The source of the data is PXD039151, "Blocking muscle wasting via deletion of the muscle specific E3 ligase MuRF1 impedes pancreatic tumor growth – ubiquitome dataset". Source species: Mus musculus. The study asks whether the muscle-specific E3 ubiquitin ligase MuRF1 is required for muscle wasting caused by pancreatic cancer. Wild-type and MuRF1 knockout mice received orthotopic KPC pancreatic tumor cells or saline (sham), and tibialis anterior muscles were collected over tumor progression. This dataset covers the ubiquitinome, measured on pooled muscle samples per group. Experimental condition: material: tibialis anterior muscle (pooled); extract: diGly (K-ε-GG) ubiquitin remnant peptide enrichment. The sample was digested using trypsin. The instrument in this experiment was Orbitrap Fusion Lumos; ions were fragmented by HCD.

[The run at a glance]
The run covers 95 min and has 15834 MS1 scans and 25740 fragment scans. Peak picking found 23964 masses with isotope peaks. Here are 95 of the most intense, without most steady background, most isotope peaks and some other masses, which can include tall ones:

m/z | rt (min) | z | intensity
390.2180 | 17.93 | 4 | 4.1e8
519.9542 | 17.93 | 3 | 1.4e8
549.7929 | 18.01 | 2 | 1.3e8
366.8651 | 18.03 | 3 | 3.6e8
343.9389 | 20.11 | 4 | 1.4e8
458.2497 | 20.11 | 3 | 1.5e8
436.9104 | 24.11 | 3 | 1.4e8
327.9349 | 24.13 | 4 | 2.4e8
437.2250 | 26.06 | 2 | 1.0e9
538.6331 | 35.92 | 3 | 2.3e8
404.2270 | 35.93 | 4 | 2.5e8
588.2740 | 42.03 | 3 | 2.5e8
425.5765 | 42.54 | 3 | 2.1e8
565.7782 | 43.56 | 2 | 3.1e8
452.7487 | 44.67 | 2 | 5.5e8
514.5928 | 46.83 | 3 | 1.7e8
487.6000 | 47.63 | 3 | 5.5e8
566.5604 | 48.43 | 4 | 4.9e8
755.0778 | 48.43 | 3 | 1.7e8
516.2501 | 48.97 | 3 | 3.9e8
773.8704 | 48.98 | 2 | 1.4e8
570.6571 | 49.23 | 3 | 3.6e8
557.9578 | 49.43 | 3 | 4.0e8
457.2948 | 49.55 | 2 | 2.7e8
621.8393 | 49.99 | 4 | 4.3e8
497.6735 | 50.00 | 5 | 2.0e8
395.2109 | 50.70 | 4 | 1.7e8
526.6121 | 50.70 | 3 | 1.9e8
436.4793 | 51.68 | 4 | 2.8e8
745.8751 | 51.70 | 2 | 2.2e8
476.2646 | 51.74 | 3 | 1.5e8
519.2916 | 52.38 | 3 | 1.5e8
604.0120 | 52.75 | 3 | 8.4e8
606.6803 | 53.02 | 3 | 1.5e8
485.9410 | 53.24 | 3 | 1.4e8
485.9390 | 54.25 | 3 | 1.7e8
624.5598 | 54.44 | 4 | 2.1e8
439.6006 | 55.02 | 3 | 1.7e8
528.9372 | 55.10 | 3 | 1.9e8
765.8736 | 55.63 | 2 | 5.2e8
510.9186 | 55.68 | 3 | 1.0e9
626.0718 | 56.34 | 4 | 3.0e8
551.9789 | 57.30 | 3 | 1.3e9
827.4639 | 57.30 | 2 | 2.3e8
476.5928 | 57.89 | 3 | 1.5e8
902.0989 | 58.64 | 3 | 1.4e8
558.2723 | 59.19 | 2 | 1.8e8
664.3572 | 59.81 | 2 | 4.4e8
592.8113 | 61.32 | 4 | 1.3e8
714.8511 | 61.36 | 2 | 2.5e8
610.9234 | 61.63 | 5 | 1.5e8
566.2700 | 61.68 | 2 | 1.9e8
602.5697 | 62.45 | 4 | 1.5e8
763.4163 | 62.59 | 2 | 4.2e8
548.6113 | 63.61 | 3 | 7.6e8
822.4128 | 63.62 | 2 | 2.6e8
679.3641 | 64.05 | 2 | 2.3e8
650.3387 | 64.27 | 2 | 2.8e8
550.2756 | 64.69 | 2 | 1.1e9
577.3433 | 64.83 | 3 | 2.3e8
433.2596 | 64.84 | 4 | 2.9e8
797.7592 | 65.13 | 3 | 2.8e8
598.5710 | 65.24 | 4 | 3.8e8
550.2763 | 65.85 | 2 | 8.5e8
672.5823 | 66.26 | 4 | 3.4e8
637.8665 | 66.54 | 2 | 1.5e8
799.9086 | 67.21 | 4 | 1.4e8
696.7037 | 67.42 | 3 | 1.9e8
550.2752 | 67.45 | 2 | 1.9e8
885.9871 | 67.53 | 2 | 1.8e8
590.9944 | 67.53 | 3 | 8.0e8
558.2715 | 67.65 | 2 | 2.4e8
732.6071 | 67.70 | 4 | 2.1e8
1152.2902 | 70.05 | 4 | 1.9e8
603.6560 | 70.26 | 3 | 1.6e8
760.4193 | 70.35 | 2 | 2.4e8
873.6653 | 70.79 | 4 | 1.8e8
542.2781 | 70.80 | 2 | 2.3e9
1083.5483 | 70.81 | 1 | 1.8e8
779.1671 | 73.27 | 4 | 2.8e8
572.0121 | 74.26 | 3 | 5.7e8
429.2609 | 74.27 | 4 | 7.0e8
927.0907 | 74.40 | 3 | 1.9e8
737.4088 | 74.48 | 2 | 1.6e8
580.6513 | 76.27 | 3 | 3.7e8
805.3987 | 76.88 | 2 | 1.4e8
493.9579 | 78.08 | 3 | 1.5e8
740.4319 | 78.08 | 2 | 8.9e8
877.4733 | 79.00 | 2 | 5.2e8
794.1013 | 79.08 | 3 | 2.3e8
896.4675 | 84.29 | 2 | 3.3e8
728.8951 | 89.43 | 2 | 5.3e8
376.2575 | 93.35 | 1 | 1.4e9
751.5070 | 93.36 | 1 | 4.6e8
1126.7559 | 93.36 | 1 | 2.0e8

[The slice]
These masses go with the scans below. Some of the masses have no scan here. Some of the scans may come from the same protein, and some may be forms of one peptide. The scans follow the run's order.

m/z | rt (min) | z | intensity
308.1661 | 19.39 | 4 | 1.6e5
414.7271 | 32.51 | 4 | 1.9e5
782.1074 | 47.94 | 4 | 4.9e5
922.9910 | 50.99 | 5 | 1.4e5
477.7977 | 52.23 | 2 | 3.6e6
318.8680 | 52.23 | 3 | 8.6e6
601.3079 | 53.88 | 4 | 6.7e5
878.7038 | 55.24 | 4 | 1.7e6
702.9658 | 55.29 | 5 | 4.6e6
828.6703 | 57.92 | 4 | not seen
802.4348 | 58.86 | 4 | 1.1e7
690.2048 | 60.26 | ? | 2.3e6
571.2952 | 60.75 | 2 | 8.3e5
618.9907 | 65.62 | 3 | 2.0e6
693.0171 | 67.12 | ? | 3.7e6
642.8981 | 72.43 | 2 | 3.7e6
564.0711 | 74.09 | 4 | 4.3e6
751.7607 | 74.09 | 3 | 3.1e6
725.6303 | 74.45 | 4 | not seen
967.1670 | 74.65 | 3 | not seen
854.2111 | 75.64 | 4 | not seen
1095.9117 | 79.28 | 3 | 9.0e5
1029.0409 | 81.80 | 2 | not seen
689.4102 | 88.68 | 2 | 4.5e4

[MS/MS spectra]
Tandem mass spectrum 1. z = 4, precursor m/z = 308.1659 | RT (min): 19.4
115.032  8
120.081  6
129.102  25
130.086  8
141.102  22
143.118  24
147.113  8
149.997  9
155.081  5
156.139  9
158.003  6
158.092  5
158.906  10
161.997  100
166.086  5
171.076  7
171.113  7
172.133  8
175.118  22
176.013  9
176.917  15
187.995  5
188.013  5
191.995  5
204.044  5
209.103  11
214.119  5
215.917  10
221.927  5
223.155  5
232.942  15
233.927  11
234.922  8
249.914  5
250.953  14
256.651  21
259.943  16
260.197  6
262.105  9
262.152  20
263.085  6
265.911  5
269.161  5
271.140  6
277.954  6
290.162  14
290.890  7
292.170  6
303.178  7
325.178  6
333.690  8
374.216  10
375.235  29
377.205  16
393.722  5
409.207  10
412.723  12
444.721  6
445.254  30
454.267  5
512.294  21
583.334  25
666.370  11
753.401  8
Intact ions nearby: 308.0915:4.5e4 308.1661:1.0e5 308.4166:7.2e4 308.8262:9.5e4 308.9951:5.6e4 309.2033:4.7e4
Call: VK(gg)ASM(ox)AHISR
Assignment confidence: 99%
Alternatives: none close
Fragment ions: y1-17 (158.09), y1 (175.12), y4^2 (256.65), y2 (262.15), y5^2 (292.17), y3 (375.24), y7-64^2 (377.21), y7^2 (409.21), y8-64^2 (412.72), y8^2 (444.72), y4 (512.29), y5 (583.33), y6-64 (666.37), y7-64 (753.40)

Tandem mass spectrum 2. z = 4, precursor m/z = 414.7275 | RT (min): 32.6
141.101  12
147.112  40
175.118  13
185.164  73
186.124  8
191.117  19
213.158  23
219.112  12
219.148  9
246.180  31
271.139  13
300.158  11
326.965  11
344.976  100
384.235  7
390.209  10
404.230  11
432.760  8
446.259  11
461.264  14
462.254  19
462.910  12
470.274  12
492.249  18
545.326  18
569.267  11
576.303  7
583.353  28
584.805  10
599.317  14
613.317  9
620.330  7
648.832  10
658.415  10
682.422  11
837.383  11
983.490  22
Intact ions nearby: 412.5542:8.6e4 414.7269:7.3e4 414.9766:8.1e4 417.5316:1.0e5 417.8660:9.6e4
Call: LVFAK(gg)GQQAHSEVK
Assignment confidence: 99%
Alternatives: none close
Fragment ions: y1 (147.11), a2 (185.16), internal-FA-28 (191.12), b2 (213.16), internal-FA (219.11), y2 (246.18), y5^2 (300.16), y4 (462.25), y9^2 (492.25), y5 (599.32), y10^2 (613.32), y11^2 (648.83), y9 (983.49)

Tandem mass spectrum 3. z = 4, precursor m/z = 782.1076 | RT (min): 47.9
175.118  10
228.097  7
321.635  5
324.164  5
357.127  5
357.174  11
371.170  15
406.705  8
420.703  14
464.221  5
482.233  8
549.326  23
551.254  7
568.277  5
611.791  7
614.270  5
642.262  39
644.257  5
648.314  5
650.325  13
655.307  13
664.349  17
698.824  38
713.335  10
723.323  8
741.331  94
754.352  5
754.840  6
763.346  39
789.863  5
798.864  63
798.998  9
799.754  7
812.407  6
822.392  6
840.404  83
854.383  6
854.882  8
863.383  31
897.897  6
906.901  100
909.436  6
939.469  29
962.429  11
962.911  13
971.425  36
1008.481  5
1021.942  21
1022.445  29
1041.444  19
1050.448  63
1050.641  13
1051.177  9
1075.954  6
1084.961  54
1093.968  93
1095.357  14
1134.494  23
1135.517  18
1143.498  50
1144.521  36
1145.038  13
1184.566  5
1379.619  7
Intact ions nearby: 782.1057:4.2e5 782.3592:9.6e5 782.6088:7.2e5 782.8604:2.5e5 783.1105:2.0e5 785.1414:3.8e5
Call: VSHSAC(cam)VVVSGTESEAESSSGGELDDAFRR
Assignment confidence: 99%
Alternatives: none close
Fragment ions: y1 (175.12), b6^2 (321.64), b3 (324.16), internal-GGEL (357.17), b7^2 (371.17), b8^2 (420.70), b5-18 (464.22), b5 (482.23), y4 (549.33), y10^2 (568.28), y11^2 (611.79), a6 (614.27), b6 (642.26), y12^2 (655.31), y5 (664.35), y13^2 (698.82), a7 (713.34), b7-18 (723.32), b7 (741.33), y14^2 (763.35), y15-18^2 (789.86), y15^2 (798.86), a8 (812.41), b8-18 (822.39), b8 (840.40), y16-18^2 (854.38), y16-18^2 13C (854.88), y16^2 (863.38), y17-18^2 (897.90), y17^2 (906.90), b9 (939.47), y18-17^2 (962.91), y18^2 (971.43), b10-18 (1008.48), y19^2 (1021.94), y19^2 13C (1022.45), y20-18^2 (1041.44), y20^2 (1050.45), y21-18^2 (1084.96), y21^2 (1093.97), y22-18^2 (1134.49), y22^2 (1143.50), b12 (1184.57), y13-17 (1379.62)

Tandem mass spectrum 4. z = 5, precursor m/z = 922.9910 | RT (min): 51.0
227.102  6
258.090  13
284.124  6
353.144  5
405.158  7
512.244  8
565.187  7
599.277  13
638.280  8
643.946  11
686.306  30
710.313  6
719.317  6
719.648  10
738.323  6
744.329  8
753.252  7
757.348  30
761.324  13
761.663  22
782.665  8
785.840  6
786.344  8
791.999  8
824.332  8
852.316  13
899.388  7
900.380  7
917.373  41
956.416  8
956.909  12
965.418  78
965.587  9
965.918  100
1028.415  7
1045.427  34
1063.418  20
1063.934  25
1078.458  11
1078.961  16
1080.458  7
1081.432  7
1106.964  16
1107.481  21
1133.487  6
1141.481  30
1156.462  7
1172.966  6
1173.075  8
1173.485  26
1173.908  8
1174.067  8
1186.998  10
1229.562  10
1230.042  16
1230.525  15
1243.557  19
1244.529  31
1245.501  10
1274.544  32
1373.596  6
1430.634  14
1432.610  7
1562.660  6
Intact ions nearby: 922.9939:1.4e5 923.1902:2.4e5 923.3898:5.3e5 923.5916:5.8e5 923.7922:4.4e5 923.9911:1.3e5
Call: TC(cam)SHC(cam)RPHHFHLSASNPEGC(cam)LPC(cam)FC(cam)MGVTQQC(cam)ASSSYSR
Assignment confidence: 90%
Alternatives: none close
Fragment ions: internal-PE (227.10), internal-PC(cam) (258.09), internal-PEG (284.12), internal-PC(cam)F (405.16), y4 (512.24), internal-PC(cam)FC(cam) (565.19), y5 (599.28), b16^3 (643.95), y6 (686.31), b18^3 (719.32), b18^3 13C (719.65), b19^3 (738.32), internal-PC(cam)FC(cam)MG (753.25), y7 (757.35), b12^2 (785.84), b12^2 13C (786.34), b15-18^2 (899.39), y8 (917.37), b16-18^2 (956.42), b16-17^2 (956.91), b16^2 (965.42), b16^2 13C (965.92), y9-17 (1028.42), y9 (1045.43), y18^2 (1063.42), b18^2 (1078.46), b18^2 13C (1078.96), b19^2 (1106.96), b9-17 (1156.46), b9 (1173.49), b20^2 (1187.00), b21^2 (1243.56), y11 (1274.54), y12 (1373.60), y13 (1430.63)

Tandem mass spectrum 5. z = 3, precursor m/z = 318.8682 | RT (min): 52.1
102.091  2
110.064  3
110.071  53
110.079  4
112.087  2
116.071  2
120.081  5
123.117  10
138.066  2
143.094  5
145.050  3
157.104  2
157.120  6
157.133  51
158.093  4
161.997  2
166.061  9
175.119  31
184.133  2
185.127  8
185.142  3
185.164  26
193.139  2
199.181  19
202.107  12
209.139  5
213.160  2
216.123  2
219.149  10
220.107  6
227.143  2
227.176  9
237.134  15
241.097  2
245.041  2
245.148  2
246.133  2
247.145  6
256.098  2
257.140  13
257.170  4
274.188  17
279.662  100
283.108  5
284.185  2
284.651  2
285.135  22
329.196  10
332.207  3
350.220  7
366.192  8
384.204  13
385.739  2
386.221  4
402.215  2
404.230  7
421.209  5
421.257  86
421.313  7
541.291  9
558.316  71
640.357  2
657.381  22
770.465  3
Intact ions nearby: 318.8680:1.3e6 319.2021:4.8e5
Call: ALLVHFVR
Assignment confidence: 99%
Alternatives: none close
Fragment ions: Imm-H (110.07), Imm-R-17 (112.09), Imm-F (120.08), a2 (157.13), y1-17 (158.09), y1 (175.12), b2 (185.13), internal-LV-28 (185.16), internal-LL-28 (199.18), internal-VH-28 (209.14), internal-LV (213.16), internal-FV-28 (219.15), internal-LL (227.18), internal-VH (237.13), internal-FV (247.15), internal-HF-28 (257.14), y2 (274.19), y4^2 (279.66), internal-HF (285.14), y5^2 (329.20), b6-18^2 (332.21), internal-LVH (350.22), internal-VHF (384.20), y6^2 (385.74), y3-17 (404.23), y3 (421.26), y4-17 (541.29), y4 (558.32), y5-17 (640.36), y5 (657.38), y6 (770.47)

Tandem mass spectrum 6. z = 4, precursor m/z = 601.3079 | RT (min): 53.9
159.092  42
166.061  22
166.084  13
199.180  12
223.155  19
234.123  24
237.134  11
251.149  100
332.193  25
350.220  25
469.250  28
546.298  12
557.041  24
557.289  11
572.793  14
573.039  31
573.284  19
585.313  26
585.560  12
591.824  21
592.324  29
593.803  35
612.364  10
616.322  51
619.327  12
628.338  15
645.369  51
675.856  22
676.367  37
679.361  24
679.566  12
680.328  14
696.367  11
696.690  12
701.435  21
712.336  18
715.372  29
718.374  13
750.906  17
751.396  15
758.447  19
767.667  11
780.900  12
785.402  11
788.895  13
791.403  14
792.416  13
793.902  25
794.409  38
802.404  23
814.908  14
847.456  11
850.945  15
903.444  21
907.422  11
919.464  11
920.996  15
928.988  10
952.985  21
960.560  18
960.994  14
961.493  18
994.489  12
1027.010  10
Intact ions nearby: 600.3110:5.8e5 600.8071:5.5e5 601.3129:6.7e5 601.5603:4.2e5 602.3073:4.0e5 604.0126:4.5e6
Call: LHVMYFGRPVPAMTWFHGQK
Assignment confidence: 40%
Alternatives: none close
Fragment ions: Imm-W (159.09), a2 (223.16), b2 (251.15), y3 (332.19), b3 (350.22), y4 (469.25), y19^4 (573.04), b10-18^2 (591.82), b10-18^2 13C (592.32), y5 (616.32), b12-18^2 (675.86), b6 (791.40), y6 (802.40), y7 (903.44), y16-17^2 (952.99), y16^2 (961.49), y17^2 (1027.01)

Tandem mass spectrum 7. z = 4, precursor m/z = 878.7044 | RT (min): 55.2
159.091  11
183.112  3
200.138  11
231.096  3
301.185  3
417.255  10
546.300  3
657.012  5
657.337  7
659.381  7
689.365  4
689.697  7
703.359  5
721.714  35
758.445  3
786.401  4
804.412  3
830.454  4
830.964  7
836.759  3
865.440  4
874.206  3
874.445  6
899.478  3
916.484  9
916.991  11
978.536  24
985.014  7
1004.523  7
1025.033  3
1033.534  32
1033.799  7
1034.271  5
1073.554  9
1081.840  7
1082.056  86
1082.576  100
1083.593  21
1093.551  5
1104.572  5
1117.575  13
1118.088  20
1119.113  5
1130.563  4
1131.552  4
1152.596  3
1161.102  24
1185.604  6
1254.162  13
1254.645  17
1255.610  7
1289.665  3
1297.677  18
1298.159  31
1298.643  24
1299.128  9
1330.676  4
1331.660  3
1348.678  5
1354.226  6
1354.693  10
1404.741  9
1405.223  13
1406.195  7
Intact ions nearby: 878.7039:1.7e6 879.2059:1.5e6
Call: AKTESSVTLSWSAPPHGDRPVTIDGYVLEK(gg)R as its M+1 isotope
Assignment confidence: 99%
Alternatives: none close
Fragment ions: Imm-W (159.09), b2-17 (183.11), b2 (200.14), internal-TE (231.10), b3 (301.19), y2 (417.26), y3 (546.30), y16^3 (657.01), y4 (659.38), y17^3 (689.37), y17^3 13C (689.70), b7 (703.36), y18^3 (721.71), y5 (758.45), b8-18 (786.40), b8 (804.41), y13^2 (830.45), y22^3 (865.44), precursor-17^4 (874.21), b9-18 (899.48), y15^2 (916.48), y15^2 13C (916.99), y7 (978.54), y16^2 (985.01), b10 (1004.52), y17-17^2 (1025.03), y17^2 (1033.53), y18-17^2 (1073.55), y18^2 (1082.06), y8 (1093.55), y29^3 (1104.57), y19^2 (1117.58), y20-17^2 (1152.60), y20^2 (1161.10), y21^2 (1254.16), y10-18 (1289.67), y22^2 (1297.68), b13-18 (1330.68), b13-17 (1331.66), b13 (1348.68), y23^2 (1354.23), y24^2 (1404.74)

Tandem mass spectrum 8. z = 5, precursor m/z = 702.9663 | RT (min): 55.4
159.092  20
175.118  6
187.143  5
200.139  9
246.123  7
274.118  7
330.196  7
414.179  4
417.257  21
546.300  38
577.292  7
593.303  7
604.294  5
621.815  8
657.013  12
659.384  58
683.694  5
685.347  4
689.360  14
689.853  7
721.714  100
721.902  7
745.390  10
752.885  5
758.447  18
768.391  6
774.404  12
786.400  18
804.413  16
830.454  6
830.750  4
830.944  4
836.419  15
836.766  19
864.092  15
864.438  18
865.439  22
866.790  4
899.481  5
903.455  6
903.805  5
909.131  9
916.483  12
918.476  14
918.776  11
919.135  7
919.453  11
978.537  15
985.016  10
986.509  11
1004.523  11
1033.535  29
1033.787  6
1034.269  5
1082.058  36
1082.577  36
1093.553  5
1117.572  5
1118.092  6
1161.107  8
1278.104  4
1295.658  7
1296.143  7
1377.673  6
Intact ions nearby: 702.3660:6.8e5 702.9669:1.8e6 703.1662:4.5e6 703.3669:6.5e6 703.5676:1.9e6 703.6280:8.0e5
Call: AKTESSVTLSWSAPPHGDRPVTIDGYVLEK(gg)R
Assignment confidence: 99%
Alternatives: none close
Fragment ions: Imm-W (159.09), y1 (175.12), b2 (200.14), internal-SW-28 (246.12), internal-SW (274.12), y4^2 (330.20), y2 (417.26), y3 (546.30), b6 (604.29), y16^3 (657.01), y4 (659.38), b7-18 (685.35), y17^3 (689.36), y18^3 (721.71), y19^3 (745.39), y5 (758.45), y20^3 (774.40), b8-18 (786.40), b8 (804.41), y13^2 (830.45), y21^3 (836.42), b25^3 (864.09), y22^3 (865.44), b9-18 (899.48), y15^2 (916.48), y7 (978.54), y16^2 (985.02), b10-18 (986.51), b10 (1004.52), y17^2 (1033.54), y18^2 (1082.06), y8 (1093.55), y19^2 (1117.57), y20^2 (1161.11), b25^2 (1295.66)

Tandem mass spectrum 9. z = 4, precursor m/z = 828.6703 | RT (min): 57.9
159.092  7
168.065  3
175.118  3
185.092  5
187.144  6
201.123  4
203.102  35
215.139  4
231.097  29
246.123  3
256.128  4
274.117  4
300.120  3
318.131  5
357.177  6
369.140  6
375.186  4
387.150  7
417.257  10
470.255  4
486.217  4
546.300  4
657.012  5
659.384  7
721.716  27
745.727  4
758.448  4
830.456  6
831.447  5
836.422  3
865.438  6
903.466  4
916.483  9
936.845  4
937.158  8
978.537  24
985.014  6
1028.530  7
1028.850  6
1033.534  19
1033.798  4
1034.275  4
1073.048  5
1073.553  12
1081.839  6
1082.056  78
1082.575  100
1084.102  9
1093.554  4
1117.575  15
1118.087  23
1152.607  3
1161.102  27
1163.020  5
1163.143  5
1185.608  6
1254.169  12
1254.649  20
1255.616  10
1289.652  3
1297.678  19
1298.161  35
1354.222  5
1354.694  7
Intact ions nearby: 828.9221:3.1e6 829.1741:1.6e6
Against scan 8, this peptide measures about 199.14 Da lighter. Shared peaks include that scan's y16^3, y17^2, y18^2, y18^3, y19^2, y20^2, y21^3 and y22^3.
Call: TESSVTLSWSAPPHGDRPVTIDGYVLEK(gg)R
Assignment confidence: 99%
Alternatives: none close
Fragment ions: Imm-W (159.09), y1 (175.12), internal-TL-28 (187.14), internal-VT (201.12), a2 (203.10), internal-TL (215.14), b2 (231.10), internal-SW-28 (246.12), internal-SAP (256.13), internal-SW (274.12), b3-18 (300.12), b3 (318.13), internal-SSVT (375.19), b4-18 (387.15), y2 (417.26), b5-18 (486.22), y3 (546.30), y16^3 (657.01), y4 (659.38), y18^3 (721.72), y5 (758.45), y13^2 (830.46), y21^3 (836.42), y22^3 (865.44), y15^2 (916.48), y7 (978.54), y16^2 (985.01), y17^2 (1033.53), y18-18^2 (1073.05), y18-17^2 (1073.55), y18^2 (1082.06), y8 (1093.55), y19^2 (1117.58), y20-17^2 (1152.61), y20^2 (1161.10), y22^2 (1297.68), y23^2 (1354.22)

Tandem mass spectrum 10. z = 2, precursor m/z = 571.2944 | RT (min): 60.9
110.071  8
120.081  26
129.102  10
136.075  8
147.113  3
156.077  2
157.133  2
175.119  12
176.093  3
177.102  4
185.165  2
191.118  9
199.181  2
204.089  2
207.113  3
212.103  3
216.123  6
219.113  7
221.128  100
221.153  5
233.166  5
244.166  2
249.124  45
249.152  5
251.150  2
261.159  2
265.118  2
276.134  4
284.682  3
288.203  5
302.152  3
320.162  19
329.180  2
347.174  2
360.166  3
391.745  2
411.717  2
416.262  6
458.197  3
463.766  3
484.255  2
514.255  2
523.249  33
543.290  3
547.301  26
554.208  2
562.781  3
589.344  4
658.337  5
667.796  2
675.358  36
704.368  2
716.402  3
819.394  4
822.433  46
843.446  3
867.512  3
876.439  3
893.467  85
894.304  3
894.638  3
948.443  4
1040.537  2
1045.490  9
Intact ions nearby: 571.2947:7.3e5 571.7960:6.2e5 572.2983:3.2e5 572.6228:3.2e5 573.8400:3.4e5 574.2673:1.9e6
Call: TFAFQMQIR
Assignment confidence: 99%
Alternatives: none close
Fragment ions: Imm-F (120.08), y1 (175.12), internal-FA-28 (191.12), internal-FA (219.11), a2 (221.13), b2 (249.12), internal-FQ (276.13), y2 (288.20), b3-18 (302.15), b3 (320.16), internal-AFQ (347.17), y6^2 (411.72), y3 (416.26), y4 (547.30), precursor-17^2 (562.78), y5-17 (658.34), y5 (675.36), y6 (822.43), y7-17 (876.44), y7 (893.47), y8 (1040.54)

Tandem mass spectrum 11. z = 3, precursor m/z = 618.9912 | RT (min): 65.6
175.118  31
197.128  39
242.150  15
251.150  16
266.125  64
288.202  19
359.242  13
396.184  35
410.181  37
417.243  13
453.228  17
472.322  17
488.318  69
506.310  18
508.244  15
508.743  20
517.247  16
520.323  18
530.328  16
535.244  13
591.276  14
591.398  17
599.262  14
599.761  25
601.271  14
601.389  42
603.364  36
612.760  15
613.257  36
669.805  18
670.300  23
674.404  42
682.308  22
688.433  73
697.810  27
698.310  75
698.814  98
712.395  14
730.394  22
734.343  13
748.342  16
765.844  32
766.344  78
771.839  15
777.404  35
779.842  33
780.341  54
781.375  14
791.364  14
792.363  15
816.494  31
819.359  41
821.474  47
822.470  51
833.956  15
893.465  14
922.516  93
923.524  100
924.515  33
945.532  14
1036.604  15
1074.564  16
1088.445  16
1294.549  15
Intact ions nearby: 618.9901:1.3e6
Call: TSAQFFVEEQSITIVR
Assignment confidence: 99%
Alternatives: none close
Fragment ions: y1 (175.12), y4 (488.32), b5-18 (517.25), b5 (535.24), b6 (682.31), y6 (688.43), b7 (781.38), y7 (816.49), y14^2 (833.96), y8 (945.53), y9 (1074.56)

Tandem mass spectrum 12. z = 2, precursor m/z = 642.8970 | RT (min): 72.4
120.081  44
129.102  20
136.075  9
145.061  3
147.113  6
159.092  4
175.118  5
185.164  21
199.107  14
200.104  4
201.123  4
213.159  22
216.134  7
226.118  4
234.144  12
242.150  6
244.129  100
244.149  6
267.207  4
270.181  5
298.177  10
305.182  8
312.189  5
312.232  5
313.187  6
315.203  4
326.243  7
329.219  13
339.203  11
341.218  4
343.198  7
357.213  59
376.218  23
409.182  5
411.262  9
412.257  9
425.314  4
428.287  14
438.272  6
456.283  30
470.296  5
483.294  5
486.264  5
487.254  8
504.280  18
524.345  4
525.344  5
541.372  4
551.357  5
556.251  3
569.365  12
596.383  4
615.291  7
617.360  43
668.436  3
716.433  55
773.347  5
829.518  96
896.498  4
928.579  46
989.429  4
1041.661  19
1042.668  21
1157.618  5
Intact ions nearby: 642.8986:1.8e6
Call: SGVLVLVIQAASK
Assignment confidence: 99%
Alternatives: none close
Fragment ions: y1-18 (129.10), b2 (145.06), y1 (147.11), internal-VL-28 (185.16), internal-QA (200.10), internal-VL (213.16), a3 (216.13), b3-18 (226.12), y2 (234.14), internal-IQ (242.15), b3 (244.13), internal-GVL (270.18), y3 (305.18), internal-IQA (313.19), internal-LVL (326.24), a4 (329.22), b4-18 (339.20), internal-VIQ (341.22), b4 (357.21), y4 (376.22), internal-VIQA (412.26), internal-VLVL (425.31), a5 (428.29), b5-18 (438.27), b5 (456.28), y5-18 (486.26), y5-17 (487.25), y5 (504.28), a6 (541.37), b6-18 (551.36), b6 (569.37), y6 (617.36), b7 (668.44), y7 (716.43), y8 (829.52), y9 (928.58), y10 (1041.66), y10 13C (1042.67)

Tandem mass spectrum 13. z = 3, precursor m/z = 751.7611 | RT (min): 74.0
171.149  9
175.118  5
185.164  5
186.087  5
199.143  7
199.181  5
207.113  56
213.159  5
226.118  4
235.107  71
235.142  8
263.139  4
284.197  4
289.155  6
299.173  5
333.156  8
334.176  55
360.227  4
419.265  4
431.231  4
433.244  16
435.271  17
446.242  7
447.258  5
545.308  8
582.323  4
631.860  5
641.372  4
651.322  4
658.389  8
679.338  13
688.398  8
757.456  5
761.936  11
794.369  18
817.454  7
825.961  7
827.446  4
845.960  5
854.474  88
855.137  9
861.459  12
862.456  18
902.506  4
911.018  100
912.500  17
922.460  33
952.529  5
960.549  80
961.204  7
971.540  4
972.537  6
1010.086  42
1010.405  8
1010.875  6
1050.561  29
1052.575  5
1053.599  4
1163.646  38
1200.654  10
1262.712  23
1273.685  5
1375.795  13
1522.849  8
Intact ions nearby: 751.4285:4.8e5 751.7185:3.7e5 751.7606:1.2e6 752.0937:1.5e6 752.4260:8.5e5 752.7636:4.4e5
Call: AYVVLGQFLVLKKDEDLFR
Assignment confidence: 99%
Alternatives: none close
Fragment ions: internal-VV-28 (171.15), y1 (175.12), internal-VL-28 (185.16), internal-GQ (186.09), internal-VV (199.14), a2 (207.11), internal-VL (213.16), b2 (235.11), internal-YV-28 (235.14), internal-YV (263.14), internal-LGQ (299.17), internal-GQF (333.16), b3 (334.18), internal-FLV (360.23), b4 (433.24), y3 (435.27), internal-LGQF (446.24), y9^2 (582.32), y10^2 (631.86), y5 (679.34), y11^2 (688.40), y12^2 (761.94), y6 (794.37), y13-17^2 (817.45), y13^2 (825.96), y14-17^2 (845.96), y14^2 (854.47), b8-17 (861.46), y15-17^2 (902.51), y15^2 (911.02), y7 (922.46), y16^2 (960.55), y17^2 (1010.09), y8 (1050.56), y9 (1163.65), y10 (1262.71), y11 (1375.80), y12 (1522.85)

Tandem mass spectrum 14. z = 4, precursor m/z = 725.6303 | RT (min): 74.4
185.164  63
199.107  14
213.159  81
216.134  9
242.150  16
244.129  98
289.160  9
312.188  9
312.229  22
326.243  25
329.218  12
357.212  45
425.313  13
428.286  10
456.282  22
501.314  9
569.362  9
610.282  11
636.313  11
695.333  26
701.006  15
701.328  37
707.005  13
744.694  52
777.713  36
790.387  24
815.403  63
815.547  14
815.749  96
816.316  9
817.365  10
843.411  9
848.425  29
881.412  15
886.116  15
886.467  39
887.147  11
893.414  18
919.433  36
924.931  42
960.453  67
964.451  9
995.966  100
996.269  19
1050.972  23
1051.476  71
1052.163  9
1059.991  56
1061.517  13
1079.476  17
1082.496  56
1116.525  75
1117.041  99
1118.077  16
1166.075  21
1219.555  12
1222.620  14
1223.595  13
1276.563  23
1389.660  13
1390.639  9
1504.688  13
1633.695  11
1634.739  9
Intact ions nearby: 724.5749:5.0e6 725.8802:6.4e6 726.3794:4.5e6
Relative to scan 12, the neutral mass is about 1614.71 Da heavier. The peaks in common include that scan's b3, b4, b5 and b6.
Call: SGVLVLVIQAASKEDLGHYEC(cam)ELVNR
Assignment confidence: 99%
Alternatives: none close
Fragment ions: internal-VL-28 (185.16), internal-VL (213.16), a3 (216.13), internal-IQ (242.15), b3 (244.13), y2 (289.16), internal-VLV (312.23), internal-LVL (326.24), a4 (329.22), b4 (357.21), internal-VLVL (425.31), a5 (428.29), b5 (456.28), y4 (501.31), b6 (569.36), y9^2 (610.28), y11^2 (695.33), y18^3 (707.01), y19^3 (744.69), y20^3 (777.71), y6 (790.39), y21^3 (815.40), y13^2 (817.37), y22^3 (848.43), y14^2 (881.41), y23^3 (886.12), y7 (919.43), y15^2 (924.93), y16^2 (960.45), y17^2 (995.97), y18-18^2 (1050.97), y18-17^2 (1051.48), y18^2 (1059.99), y8 (1082.50), y19^2 (1116.53), y20^2 (1166.08), y9 (1219.56), y21^2 (1222.62), y10 (1276.56), y11 (1389.66), y12 (1504.69), y13 (1633.70)
Likely interfering peptide: IGQPTLLLYVDAGAETMTQR (3+), giving y5 (636.31), y8 (893.41), y9 (964.45), y10 (1079.48)

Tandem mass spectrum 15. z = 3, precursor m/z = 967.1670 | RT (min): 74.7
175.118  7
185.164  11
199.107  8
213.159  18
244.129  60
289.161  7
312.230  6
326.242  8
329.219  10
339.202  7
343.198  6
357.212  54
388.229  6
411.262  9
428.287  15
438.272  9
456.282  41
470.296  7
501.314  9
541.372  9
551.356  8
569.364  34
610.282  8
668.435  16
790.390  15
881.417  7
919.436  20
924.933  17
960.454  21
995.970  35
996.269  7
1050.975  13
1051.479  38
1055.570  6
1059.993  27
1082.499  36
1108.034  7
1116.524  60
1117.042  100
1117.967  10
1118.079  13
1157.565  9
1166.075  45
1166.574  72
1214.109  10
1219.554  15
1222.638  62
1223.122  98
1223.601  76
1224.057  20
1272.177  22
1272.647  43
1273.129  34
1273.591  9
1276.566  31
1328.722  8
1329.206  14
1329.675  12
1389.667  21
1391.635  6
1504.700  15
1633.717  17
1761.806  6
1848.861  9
The same neutral mass as scan 14, in a different charge state and at about the same time. Recurring here: scan 14's y14^2, y15^2, y16^2, y17^2, y18^2, y19^2, y20^2 and y21^2.
Call: SGVLVLVIQAASKEDLGHYEC(cam)ELVNR
Assignment confidence: 99%
Alternatives: none close
Fragment ions: y1 (175.12), internal-VL-28 (185.16), internal-VL (213.16), b3 (244.13), y2 (289.16), internal-VLV (312.23), internal-LVL (326.24), a4 (329.22), b4-18 (339.20), b4 (357.21), y3 (388.23), a5 (428.29), b5-18 (438.27), b5 (456.28), y4 (501.31), a6 (541.37), b6-18 (551.36), b6 (569.36), y9^2 (610.28), b7 (668.44), y6 (790.39), y14^2 (881.42), y7 (919.44), y15^2 (924.93), y16^2 (960.45), y17^2 (995.97), y18-18^2 (1050.98), y18-17^2 (1051.48), b20^2 (1055.57), y18^2 (1059.99), y8 (1082.50), y19-17^2 (1108.03), y19^2 (1116.52), y20-17^2 (1157.57), y20^2 (1166.08), y20^2 13C (1166.57), y21-17^2 (1214.11), y9 (1219.55), y21^2 (1222.64), y10 (1276.57), y11 (1389.67), y12 (1504.70), y13 (1633.72), y14 (1761.81), y15 (1848.86)

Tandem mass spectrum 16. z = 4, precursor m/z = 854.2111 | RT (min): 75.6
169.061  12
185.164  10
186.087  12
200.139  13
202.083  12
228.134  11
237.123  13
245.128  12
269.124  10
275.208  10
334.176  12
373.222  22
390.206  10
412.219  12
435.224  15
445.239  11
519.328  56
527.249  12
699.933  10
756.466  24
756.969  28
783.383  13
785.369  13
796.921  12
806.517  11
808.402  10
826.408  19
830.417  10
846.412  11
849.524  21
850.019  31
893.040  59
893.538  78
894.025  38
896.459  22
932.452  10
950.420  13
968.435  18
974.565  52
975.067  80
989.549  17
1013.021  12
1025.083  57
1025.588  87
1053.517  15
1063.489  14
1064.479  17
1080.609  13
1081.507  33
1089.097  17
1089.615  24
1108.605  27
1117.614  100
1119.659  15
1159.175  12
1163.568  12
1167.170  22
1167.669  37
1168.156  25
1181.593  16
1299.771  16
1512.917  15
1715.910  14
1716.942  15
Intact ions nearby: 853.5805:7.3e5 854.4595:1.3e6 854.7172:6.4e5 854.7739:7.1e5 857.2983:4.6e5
Call: GLYTC(cam)TASNLVGQTYSSVLVVVREPTVPFKK
Assignment confidence: 90%
Alternatives: none close
Fragment ions: y2 (275.21), b3 (334.18), internal-PFK (373.22), b4 (435.22), y4 (519.33), y12^2 (699.93), y13^2 (756.47), y13^2 13C (756.97), y15^2 (849.52), y15^2 13C (850.02), y16^2 (893.04), y16^2 13C (893.54), b9-18 (950.42), y17^2 (974.57), y17^2 13C (975.07), y18^2 (1025.08), y18^2 13C (1025.59), b10-18 (1063.49), b10-17 (1064.48), y19-17^2 (1080.61), b10 (1081.51), y20-18^2 (1108.61), y20^2 (1117.61), y21^2 (1167.17), y21^2 13C (1167.67), y11 (1299.77)

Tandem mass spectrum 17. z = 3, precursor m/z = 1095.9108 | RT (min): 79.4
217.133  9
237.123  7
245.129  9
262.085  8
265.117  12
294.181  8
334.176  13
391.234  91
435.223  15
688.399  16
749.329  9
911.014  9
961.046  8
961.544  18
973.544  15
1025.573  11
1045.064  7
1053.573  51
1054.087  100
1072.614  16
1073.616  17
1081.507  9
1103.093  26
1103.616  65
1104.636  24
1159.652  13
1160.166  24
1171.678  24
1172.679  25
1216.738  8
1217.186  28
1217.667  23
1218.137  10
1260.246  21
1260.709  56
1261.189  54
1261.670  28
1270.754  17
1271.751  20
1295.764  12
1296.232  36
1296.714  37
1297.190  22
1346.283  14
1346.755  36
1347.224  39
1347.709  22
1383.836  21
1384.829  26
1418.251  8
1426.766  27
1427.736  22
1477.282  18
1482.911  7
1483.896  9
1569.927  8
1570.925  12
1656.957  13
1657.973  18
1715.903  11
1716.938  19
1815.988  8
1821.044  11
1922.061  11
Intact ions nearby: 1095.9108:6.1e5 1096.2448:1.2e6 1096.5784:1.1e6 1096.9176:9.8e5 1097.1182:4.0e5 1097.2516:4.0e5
Compared with scan 16, this peptide measures about 128.10 Da lighter. Shared peaks include that scan's b3, b4 and b10. Moved by the same mass, divided by the ion's charge: that scan's y11 to 1171.68 (y10 here), y18^2 to 961.05 (y17^2 here), y20^2 to 1053.57 (y19^2 here).
Call: GLYTC(cam)TASNLVGQTYSSVLVVVREPTVPFK
Assignment confidence: 99%
Alternatives: none close
Fragment ions: y2 (294.18), b3 (334.18), y3 (391.23), b4 (435.22), y6 (688.40), b7-18 (749.33), y17^2 (961.05), y17^2 13C (961.54), y8 (973.54), y19-17^2 (1045.06), y19^2 (1053.57), y9 (1072.61), y9 13C (1073.62), b10 (1081.51), y21^2 (1159.65), y10 (1171.68), y10 13C (1172.68), y11 (1270.75), y11 13C (1271.75), y12 (1383.84), y12 13C (1384.83), y13 (1482.91), y14 (1569.93), y14 13C (1570.93), y15 (1656.96), y15 13C (1657.97)

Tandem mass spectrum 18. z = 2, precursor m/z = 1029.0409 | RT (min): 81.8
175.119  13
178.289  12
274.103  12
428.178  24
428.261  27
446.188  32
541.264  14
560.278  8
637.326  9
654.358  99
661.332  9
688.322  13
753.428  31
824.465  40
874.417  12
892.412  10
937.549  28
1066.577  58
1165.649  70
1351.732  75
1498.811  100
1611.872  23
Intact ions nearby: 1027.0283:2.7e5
Call: TGDTAIFWVELAVPEGPVR
Assignment confidence: 99%
Alternatives: none close
Fragment ions: y1 (175.12), b3 (274.10), b5-18 (428.18), y4 (428.26), b5 (446.19), b6-18 (541.26), y6-17 (637.33), y6 (654.36), b7-18 (688.32), y7 (753.43), y8 (824.47), b8-18 (874.42), b8 (892.41), y9 (937.55), y10 (1066.58), y11 (1165.65), y12 (1351.73), y13 (1498.81), y14 (1611.87)

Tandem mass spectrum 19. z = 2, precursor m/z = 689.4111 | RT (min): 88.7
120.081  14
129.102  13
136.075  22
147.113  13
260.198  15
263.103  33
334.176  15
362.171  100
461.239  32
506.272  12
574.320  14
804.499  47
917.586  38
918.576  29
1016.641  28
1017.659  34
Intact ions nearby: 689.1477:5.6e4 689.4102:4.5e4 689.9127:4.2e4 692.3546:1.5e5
Call: (fo)-AYVVLGQFLVLK
Assignment confidence: 85%
Alternatives: none close
Fragment ions: Imm-F (120.08), y1-18 (129.10), Imm-Y (136.08), y1 (147.11), y2 (260.20), b2 (263.10), a3 (334.18), b3 (362.17), b4 (461.24), b5 (574.32), y7 (804.50), y8 (917.59), y9 (1016.64)

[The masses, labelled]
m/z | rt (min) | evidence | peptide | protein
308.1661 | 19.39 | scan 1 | VK(gg)ASM(ox)AHISR | Obscn
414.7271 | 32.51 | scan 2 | LVFAK(gg)GQQAHSEVK | Obscn
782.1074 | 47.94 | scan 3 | VSHSAC(cam)VVVSGTESEAESSSGGELDDAFRR | Obscn
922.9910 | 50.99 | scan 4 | TC(cam)SHC(cam)RPHHFHLSASNPEGC(cam)LPC(cam)FC(cam)MGVTQQC(cam)ASSSYSR | Hspg2
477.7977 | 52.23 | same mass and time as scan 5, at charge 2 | ALLVHFVR | Obscn
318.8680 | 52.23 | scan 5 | ALLVHFVR | Obscn
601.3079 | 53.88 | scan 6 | LHVMYFGRPVPAMTWFHGQK (only a guess) | -
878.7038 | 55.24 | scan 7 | AKTESSVTLSWSAPPHGDRPVTIDGYVLEK(gg)R as its M+1 isotope | Obscn
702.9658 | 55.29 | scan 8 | AKTESSVTLSWSAPPHGDRPVTIDGYVLEK(gg)R | Obscn
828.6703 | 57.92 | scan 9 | TESSVTLSWSAPPHGDRPVTIDGYVLEK(gg)R | Obscn
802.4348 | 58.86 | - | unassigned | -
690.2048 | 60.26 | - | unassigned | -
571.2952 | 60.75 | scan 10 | TFAFQMQIR | Obscn
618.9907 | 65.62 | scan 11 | TSAQFFVEEQSITIVR | Obscn
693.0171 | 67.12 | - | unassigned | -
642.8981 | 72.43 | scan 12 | SGVLVLVIQAASK | Obscn
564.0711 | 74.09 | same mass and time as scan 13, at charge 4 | AYVVLGQFLVLKKDEDLFR | Banf1
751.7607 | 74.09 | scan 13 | AYVVLGQFLVLKKDEDLFR | Banf1
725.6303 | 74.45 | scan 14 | SGVLVLVIQAASKEDLGHYEC(cam)ELVNR | Obscn
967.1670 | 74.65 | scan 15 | SGVLVLVIQAASKEDLGHYEC(cam)ELVNR | Obscn
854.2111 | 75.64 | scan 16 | GLYTC(cam)TASNLVGQTYSSVLVVVREPTVPFKK | Obscn
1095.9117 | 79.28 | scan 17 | GLYTC(cam)TASNLVGQTYSSVLVVVREPTVPFK | Obscn
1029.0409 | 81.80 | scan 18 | TGDTAIFWVELAVPEGPVR | Obscn
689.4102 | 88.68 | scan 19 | (fo)-AYVVLGQFLVLK | Banf1

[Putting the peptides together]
- Scans 1, 2, 3, 5, 7, 8, 9, 10, 11, 12, 14, 15, 16, 17 and 18: 13 peptides of Obscurin (Obscn, A2AAJ9). These scans cover residues 305-335, 432-450, 521-551, 861-874, 2800-2815, 3791-3798, 5929-5958, 7111-7136, 8341-8350 and 8589-8597 of its 8886 residues.
- Scans 13 and 19: 2 peptides of Barrier-to-autointegration factor (Banf1, O54962). These scans cover residues 42-60 of its 89 residues.